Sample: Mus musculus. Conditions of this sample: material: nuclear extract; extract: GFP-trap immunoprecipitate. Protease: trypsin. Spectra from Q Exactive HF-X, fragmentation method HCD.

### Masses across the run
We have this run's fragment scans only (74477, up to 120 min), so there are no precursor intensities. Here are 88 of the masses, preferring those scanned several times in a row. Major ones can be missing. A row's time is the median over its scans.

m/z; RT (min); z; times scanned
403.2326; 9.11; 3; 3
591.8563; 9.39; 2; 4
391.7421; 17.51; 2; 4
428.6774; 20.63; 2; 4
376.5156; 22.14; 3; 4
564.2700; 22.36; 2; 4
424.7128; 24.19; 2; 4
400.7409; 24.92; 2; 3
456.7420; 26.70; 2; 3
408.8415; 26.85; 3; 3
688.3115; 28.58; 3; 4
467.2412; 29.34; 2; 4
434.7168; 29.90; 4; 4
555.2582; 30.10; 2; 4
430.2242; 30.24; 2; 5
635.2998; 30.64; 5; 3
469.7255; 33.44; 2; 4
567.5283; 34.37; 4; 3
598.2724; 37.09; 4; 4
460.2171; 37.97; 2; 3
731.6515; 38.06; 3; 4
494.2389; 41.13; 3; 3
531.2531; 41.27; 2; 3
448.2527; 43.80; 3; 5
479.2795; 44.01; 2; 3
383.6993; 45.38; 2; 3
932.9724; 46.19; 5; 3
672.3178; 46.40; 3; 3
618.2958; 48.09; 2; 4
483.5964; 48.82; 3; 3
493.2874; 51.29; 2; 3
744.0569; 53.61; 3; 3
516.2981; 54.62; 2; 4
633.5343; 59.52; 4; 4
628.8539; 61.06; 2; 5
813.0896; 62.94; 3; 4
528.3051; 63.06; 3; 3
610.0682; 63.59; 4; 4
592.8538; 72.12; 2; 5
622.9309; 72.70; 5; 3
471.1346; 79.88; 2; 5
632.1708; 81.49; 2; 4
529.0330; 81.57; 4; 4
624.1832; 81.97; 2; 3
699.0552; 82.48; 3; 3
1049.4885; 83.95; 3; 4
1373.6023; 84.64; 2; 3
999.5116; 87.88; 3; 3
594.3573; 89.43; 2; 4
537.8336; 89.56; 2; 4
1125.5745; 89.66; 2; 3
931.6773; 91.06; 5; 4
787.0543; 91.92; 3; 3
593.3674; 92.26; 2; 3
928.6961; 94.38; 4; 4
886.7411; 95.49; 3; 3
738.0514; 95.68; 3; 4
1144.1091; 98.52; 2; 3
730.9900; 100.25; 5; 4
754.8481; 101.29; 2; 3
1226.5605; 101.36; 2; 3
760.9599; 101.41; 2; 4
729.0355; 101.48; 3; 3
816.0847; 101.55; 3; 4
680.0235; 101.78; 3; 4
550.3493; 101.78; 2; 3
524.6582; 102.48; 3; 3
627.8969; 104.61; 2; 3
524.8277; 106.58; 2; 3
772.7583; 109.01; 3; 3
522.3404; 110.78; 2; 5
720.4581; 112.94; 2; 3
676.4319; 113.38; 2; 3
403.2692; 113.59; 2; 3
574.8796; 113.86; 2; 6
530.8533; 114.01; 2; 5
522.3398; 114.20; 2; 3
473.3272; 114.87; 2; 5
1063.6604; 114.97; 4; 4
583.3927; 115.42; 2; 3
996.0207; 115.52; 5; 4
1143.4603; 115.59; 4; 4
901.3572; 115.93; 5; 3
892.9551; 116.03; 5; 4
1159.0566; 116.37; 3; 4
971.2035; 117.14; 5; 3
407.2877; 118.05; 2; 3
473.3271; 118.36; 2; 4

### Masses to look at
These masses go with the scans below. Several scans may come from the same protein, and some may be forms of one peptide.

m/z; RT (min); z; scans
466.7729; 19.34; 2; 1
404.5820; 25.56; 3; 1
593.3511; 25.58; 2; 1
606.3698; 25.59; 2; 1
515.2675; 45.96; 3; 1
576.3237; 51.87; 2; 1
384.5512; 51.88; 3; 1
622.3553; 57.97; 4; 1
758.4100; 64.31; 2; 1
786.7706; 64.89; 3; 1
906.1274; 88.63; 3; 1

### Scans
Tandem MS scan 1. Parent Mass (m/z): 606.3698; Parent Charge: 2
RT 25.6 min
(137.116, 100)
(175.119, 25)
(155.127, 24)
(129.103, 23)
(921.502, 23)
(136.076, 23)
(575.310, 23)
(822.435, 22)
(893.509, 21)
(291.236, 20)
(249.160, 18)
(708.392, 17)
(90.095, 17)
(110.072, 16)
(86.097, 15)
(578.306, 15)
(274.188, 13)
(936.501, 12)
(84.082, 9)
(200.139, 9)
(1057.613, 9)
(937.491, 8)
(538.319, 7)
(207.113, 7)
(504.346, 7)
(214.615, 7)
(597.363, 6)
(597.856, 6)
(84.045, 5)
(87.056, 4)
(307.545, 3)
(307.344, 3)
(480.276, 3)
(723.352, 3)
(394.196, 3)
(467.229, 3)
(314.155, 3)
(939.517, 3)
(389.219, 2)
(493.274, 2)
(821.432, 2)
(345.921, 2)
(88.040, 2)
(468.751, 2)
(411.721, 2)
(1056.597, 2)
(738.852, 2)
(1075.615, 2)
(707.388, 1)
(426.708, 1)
Likeliest peptide: LR[Label:13C(6)15N(4)]AEIDNVK[Label:13C(6)15N(2)]K[Label:13C(6)15N(2)]
Confidence in the match: 99%
Source protein: Keratin, type II cytoskeletal 5 (KRT5, P13647, Homo sapiens) (or a close relative), a common contaminant
Fragment annotation: 155.13 is y1 | 291.24 is y2 | 504.35 is y4 | 480.28 is b4 | 708.39 is b6 | 822.44 is b7 | 411.72 is b7^2+ | 921.50 is b8 | 1057.61 is b9 | 137.12 is y1-H2O | 893.51 is a8 | 597.36 is precursor-H2O^2+ | 597.86 is precursor-NH3^2+ | 84.05 is immonium E-H2O | 86.10 is immonium L/I | 87.06 is immonium N | 88.04 is immonium D

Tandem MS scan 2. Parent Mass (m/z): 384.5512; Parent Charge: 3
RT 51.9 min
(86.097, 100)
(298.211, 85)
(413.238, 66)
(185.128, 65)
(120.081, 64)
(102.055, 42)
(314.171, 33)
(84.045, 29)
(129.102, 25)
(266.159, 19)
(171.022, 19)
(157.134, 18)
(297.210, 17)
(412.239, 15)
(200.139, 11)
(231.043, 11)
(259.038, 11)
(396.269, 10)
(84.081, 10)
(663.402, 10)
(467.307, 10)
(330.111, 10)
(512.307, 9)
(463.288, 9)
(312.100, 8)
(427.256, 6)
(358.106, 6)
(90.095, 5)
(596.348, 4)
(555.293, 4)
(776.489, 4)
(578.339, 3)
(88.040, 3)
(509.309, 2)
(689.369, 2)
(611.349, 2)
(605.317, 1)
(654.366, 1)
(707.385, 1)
Likeliest peptide: LAELEEALQK[Label:13C(6)15N(2)]
Confidence in the match: 99%
Source protein: Keratin, type II cytoskeletal 5 (KRT5, P13647, Homo sapiens) (or a close relative), a common contaminant
Fragment annotation: 396.27 is y3 | 467.31 is y4 | 596.35 is y5 | 185.13 is b2 | 314.17 is b3 | 427.26 is b4 | 266.16 is y2-NH3 | 578.34 is y5-H2O | 707.39 is y6-H2O | 157.13 is a2 | 84.05 is immonium E-H2O | 86.10 is immonium L/I | 102.06 is immonium E

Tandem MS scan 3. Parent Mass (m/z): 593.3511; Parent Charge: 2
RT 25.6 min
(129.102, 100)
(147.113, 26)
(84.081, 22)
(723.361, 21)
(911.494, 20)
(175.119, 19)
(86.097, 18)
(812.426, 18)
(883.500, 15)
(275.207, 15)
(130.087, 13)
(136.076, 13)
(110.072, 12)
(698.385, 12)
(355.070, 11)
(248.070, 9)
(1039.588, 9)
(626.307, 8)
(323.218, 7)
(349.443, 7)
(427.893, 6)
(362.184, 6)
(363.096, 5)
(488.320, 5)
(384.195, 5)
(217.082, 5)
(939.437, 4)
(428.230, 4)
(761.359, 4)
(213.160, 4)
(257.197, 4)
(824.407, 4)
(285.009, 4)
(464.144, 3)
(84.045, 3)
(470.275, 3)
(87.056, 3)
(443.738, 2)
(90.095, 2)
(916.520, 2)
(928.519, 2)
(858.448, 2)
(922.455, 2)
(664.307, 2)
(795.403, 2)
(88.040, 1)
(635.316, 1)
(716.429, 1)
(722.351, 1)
Likeliest peptide: LRAEIDNVKK
Confidence in the match: 99%
Source protein: Keratin, type II cytoskeletal 5 (KRT5, P13647, Homo sapiens) (or a close relative), a common contaminant
Fragment annotation: 147.11 is y1 | 275.21 is y2 | 488.32 is y4 | 716.43 is y6 | 470.28 is b4 | 698.39 is b6 | 812.43 is b7 | 911.49 is b8 | 1039.59 is b9 | 129.10 is y1-H2O | 130.09 is y1-NH3 | 257.20 is y2-H2O | 323.22 is b3-H2O | 795.40 is b7-NH3 | 883.50 is a8 | 84.05 is immonium E-H2O | 84.08 is immonium K-NH3 | 86.10 is immonium L/I | 87.06 is immonium N | 88.04 is immonium D

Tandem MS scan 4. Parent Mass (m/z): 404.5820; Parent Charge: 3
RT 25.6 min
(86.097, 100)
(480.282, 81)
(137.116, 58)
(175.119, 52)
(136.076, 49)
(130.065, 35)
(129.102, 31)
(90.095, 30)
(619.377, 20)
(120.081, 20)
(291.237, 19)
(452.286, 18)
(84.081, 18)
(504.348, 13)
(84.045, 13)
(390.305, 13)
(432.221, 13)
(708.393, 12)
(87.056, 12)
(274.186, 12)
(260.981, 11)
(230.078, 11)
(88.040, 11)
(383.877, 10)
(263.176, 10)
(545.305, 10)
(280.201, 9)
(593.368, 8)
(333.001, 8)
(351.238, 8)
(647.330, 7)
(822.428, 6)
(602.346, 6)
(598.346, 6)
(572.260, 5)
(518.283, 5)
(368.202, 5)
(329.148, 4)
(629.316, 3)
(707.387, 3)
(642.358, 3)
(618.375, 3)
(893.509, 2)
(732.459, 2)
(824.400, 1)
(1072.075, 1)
Same neutral mass as scan 1, at another charge and at about the same time. Shared peaks include scan 1's b4, b6, b7, y2 and y4.
Likeliest peptide: LR[Label:13C(6)15N(4)]AEIDNVK[Label:13C(6)15N(2)]K[Label:13C(6)15N(2)]
Confidence in the match: 99%
Source protein: Keratin, type II cytoskeletal 5 (KRT5, P13647, Homo sapiens) (or a close relative), a common contaminant
Fragment annotation: 291.24 is y2 | 390.31 is y3 | 504.35 is y4 | 619.38 is y5 | 732.46 is y6 | 280.20 is b2 | 351.24 is b3 | 480.28 is b4 | 593.37 is b5 | 708.39 is b6 | 822.43 is b7 | 137.12 is y1-H2O | 602.35 is y5-NH3 | 263.18 is b2-NH3 | 452.29 is a4 | 329.15 is DNV internal | 84.05 is immonium E-H2O | 86.10 is immonium L/I | 87.06 is immonium N | 88.04 is immonium D

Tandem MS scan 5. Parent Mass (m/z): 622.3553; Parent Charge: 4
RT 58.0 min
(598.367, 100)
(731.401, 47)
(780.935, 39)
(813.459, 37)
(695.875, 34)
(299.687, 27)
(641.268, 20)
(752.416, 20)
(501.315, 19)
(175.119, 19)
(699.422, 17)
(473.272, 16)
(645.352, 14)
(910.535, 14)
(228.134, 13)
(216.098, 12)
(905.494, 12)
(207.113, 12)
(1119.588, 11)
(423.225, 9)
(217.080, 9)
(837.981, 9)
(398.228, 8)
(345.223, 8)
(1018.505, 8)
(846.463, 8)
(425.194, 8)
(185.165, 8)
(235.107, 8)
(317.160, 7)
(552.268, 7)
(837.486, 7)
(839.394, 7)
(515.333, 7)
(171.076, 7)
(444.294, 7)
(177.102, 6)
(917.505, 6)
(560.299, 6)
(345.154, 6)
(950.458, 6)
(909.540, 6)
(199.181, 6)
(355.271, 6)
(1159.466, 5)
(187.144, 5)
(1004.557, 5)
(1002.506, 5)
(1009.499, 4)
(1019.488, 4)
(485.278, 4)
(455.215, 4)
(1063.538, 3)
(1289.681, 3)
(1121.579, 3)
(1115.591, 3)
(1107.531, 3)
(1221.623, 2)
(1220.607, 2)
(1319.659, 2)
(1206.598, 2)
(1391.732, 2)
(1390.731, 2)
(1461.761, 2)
Likeliest peptide: KLLSKEPNPPIDEVINTPGVVAR
Confidence in the match: 99%
Source protein: Importin subunit alpha-5 (Kpna1, Q60960)
Fragment annotation: 175.12 is y1 | 345.22 is y3 | 444.29 is y4 | 501.32 is y5 | 598.37 is y6 | 299.69 is y6^2+ | 699.42 is y7 | 813.46 is y8 | 355.27 is b3 | 910.54 is b8 | 731.40 is b13^2+ | 780.94 is b14^2+ | 837.49 is b15^2+ | 398.23 is y8-H2O^2+ | 228.13 is IN internal | 423.23 is PPID internal | 455.22 is PIDE internal | 552.27 is PPIDE internal | 837.98 is b15^2+ isotope
Likely interfering peptide: AGSFITGIDVTSKEAIEK [z=3] - 216.10 is b3 | 905.49 is y8 | 1004.56 is y9 | 1119.59 is y10

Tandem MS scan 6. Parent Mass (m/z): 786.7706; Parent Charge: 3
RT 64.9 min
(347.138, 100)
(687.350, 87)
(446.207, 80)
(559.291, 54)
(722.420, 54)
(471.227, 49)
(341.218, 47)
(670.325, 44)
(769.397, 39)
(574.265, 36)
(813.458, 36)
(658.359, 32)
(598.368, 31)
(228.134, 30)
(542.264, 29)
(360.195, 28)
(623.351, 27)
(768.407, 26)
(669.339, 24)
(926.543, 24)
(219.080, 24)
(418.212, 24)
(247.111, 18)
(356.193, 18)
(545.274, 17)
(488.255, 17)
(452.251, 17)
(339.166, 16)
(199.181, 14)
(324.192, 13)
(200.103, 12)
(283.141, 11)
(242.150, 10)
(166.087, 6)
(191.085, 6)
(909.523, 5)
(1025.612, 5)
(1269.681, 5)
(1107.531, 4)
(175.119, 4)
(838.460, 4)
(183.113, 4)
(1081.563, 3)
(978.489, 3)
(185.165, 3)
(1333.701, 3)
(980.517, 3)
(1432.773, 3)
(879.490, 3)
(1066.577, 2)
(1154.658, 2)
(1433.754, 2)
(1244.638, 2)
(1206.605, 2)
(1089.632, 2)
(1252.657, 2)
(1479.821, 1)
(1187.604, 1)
Relative to scan 5, the neutral mass is about 128.10 Da lighter. Shared peaks include scan 5's y1, y6 and y8.
Likeliest peptide: LLSKEPNPPIDEVINTPGVVAR
Confidence in the match: 90%
Source protein: Importin subunit alpha-5 (Kpna1, Q60960)
Fragment annotation: 175.12 is y1 | 598.37 is y6 | 813.46 is y8 | 926.54 is y9 | 1025.61 is y10 | 1154.66 is y11 | 1269.68 is y12 | 1479.82 is y14 | 1066.58 is y20^2+ | 879.49 is b8 | 1089.63 is b10 | 1333.70 is b12 | 1432.77 is b13 | 909.52 is y9-NH3 | 1252.66 is y12-NH3 | 199.18 is a2

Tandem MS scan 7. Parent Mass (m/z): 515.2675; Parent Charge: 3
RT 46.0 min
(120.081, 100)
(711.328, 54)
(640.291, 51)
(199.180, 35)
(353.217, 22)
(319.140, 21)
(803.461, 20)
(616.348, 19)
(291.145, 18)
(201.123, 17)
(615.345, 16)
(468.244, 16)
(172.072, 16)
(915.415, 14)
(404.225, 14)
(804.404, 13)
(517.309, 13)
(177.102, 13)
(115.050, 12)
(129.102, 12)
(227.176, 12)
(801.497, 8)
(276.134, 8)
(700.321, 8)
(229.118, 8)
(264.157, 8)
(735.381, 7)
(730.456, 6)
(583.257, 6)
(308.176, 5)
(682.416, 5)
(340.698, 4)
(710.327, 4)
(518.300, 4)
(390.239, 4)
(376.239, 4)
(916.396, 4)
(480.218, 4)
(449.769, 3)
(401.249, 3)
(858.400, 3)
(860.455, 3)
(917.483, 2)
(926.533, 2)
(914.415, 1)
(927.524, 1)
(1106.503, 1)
Likeliest peptide: SLHSSPSLSMISAAR
Confidence in the match: 90%
Source protein: Transcriptional activator GLI3 (Gli3, Q61602)
Fragment annotation: 404.23 is y4 | 517.31 is y5 | 735.38 is y7 | 201.12 is b2 | 917.48 is y9-H2O

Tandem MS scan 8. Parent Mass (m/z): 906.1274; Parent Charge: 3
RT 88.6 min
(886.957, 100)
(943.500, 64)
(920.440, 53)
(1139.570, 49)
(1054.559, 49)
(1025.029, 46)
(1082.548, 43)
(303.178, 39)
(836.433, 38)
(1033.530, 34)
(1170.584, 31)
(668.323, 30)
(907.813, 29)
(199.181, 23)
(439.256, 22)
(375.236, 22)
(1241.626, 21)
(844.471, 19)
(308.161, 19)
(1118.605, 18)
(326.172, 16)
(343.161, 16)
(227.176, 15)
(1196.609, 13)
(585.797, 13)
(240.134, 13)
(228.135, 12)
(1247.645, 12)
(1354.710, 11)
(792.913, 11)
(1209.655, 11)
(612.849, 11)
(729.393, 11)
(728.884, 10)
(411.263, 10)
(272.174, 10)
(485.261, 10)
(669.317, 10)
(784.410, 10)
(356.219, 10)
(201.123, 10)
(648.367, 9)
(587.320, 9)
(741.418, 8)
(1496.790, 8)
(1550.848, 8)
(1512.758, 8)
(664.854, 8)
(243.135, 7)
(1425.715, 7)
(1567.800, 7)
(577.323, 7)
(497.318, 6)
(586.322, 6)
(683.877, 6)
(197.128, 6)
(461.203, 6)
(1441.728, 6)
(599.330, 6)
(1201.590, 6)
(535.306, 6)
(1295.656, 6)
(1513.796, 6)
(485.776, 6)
Likeliest peptide: [Gln->pyro-Glu]-QTILNDYITSQQMQVNLRPDVTR
Confidence in the match: 99%
Source protein: Nuclear receptor corepressor 1 (Ncor1, Q60974)
Fragment annotation: 375.24 is y3 | 587.32 is y5 | 485.78 is y8^2+ | 535.31 is y9^2+ | 599.33 is y10^2+ | 664.85 is y11^2+ | 728.88 is y12^2+ | 792.91 is y13^2+ | 836.43 is y14^2+ | 886.96 is y15^2+ | 943.50 is y16^2+ | 1025.03 is y17^2+ | 1082.55 is y18^2+ | 1139.57 is y19^2+ | 326.17 is b3 | 439.26 is b4 | 668.32 is b6 | 1567.80 is y13-NH3 | 784.41 is y13-NH3^2+ | 308.16 is b3-H2O | 411.26 is a4 | 199.18 is IL-CO internal | 201.12 is VT internal | 227.18 is IL internal | 228.14 is LN internal | 343.16 is LND internal | 729.39 is y12^2+ isotope

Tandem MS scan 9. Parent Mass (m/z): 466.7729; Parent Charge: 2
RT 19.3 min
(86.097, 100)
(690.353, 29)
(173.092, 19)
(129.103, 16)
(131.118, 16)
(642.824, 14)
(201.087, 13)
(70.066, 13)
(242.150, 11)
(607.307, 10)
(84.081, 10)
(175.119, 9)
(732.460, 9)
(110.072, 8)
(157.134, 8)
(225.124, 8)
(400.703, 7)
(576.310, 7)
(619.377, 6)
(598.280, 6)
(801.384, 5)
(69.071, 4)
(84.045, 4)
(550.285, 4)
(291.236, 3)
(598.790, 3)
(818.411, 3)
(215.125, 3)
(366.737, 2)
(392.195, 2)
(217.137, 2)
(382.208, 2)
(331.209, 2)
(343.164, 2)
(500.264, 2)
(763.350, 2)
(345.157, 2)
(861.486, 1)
Likeliest peptide: AEIDNVK[Label:13C(6)15N(2)]K[Label:13C(6)15N(2)]
Confidence in the match: 45%
Source protein: Keratin, type II cytoskeletal 5 (KRT5, P13647, Homo sapiens) (or a close relative), a common contaminant, if the peptide is right
Fragment annotation: 291.24 is y2 | 619.38 is y5 | 732.46 is y6 | 366.74 is y6^2+ | 201.09 is b2 | 173.09 is a2 | 343.16 is IDN internal | 84.05 is immonium E-H2O | 86.10 is immonium L/I

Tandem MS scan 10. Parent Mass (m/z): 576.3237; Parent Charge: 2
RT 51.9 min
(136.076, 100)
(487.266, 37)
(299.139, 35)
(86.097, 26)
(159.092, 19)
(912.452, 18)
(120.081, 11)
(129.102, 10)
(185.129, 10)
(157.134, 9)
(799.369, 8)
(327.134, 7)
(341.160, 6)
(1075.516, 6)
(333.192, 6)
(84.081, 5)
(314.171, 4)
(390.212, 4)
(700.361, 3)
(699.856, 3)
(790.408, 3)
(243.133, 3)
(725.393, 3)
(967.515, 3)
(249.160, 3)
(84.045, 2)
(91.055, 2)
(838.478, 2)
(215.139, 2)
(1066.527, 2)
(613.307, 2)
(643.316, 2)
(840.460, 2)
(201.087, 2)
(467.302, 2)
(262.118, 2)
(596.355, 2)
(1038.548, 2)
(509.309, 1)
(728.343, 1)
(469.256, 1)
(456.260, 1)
The same neutral mass as scan 2, at another charge and at about the same time. Recurring here: scan 2's b2, b3, y4 and y5.
Likeliest peptide: LAELEEALQK[Label:13C(6)15N(2)]
Confidence in the match: 90%
Source protein: Keratin, type II cytoskeletal 5 (KRT5, P13647, Homo sapiens) (or a close relative), a common contaminant
Fragment annotation: 467.30 is y4 | 596.36 is y5 | 725.39 is y6 | 838.48 is y7 | 967.52 is y8 | 1038.55 is y9 | 185.13 is b2 | 314.17 is b3 | 157.13 is a2 | 84.05 is immonium E-H2O | 86.10 is immonium L/I

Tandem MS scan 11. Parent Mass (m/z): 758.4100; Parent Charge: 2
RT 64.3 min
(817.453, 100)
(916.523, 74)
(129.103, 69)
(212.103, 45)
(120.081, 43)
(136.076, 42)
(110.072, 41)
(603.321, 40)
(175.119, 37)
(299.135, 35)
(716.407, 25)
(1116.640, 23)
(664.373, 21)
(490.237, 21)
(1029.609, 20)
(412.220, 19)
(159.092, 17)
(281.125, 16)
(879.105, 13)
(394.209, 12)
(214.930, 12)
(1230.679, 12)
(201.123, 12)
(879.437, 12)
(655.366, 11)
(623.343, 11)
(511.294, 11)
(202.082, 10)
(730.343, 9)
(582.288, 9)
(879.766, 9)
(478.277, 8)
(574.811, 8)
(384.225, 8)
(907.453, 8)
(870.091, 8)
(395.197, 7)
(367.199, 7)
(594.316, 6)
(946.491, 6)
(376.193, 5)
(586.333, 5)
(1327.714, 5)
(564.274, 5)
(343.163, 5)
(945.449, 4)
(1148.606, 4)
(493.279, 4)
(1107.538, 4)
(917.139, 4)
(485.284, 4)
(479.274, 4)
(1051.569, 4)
Likeliest peptide: TSPNSLVTILNNSR
Confidence in the match: 99%
Source protein: Transcriptional activator GLI3 (Gli3, Q61602)
Fragment annotation: 175.12 is y1 | 376.19 is y3 | 490.24 is y4 | 603.32 is y5 | 716.41 is y6 | 817.45 is y7 | 916.52 is y8 | 1029.61 is y9 | 1116.64 is y10 | 1230.68 is y11 | 664.37 is y12^2+ | 655.37 is y12-H2O^2+ | 582.29 is b6-H2O | 201.12 is SL internal | 202.08 is NS internal | 212.10 is PN internal | 281.13 is SPN-H2O internal | 299.14 is SPN internal | 412.22 is PNSL internal

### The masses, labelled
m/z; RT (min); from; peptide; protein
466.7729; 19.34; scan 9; AEIDNVK[Label:13C(6)15N(2)]K[Label:13C(6)15N(2)] (only a guess); KRT5 of Homo sapiens (or a close relative), a contaminant, if the peptide is right
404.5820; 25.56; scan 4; LR[Label:13C(6)15N(4)]AEIDNVK[Label:13C(6)15N(2)]K[Label:13C(6)15N(2)]; KRT5 of Homo sapiens (or a close relative), a contaminant
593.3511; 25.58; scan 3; LRAEIDNVKK; KRT5 of Homo sapiens (or a close relative), a contaminant
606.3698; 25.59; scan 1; LR[Label:13C(6)15N(4)]AEIDNVK[Label:13C(6)15N(2)]K[Label:13C(6)15N(2)]; KRT5 of Homo sapiens (or a close relative), a contaminant
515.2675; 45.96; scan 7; SLHSSPSLSMISAAR; Gli3
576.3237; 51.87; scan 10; LAELEEALQK[Label:13C(6)15N(2)]; KRT5 of Homo sapiens (or a close relative), a contaminant
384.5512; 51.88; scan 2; LAELEEALQK[Label:13C(6)15N(2)]; KRT5 of Homo sapiens (or a close relative), a contaminant
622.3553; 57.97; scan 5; KLLSKEPNPPIDEVINTPGVVAR; Kpna1
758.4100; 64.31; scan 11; TSPNSLVTILNNSR; Gli3
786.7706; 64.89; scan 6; LLSKEPNPPIDEVINTPGVVAR; Kpna1
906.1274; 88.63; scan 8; [Gln->pyro-Glu]-QTILNDYITSQQMQVNLRPDVTR; Ncor1

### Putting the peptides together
- Scans 1, 2, 3, 4 and 10: 2 peptides of Keratin, type II cytoskeletal 5 (KRT5, P13647, Homo sapiens), a common contaminant. These scans cover residues 396-405 and 432-441 of its 590 residues. Scan 9 may belong here too.
- Scans 5 and 6: 2 peptides of Importin subunit alpha-5 (Kpna1, Q60960). These scans cover residues 108-130 of its 538 residues.
- Scans 7 and 11: 2 peptides of Transcriptional activator GLI3 (Gli3, Q61602). These scans cover residues 206-220 and 312-325 of its 1583 residues.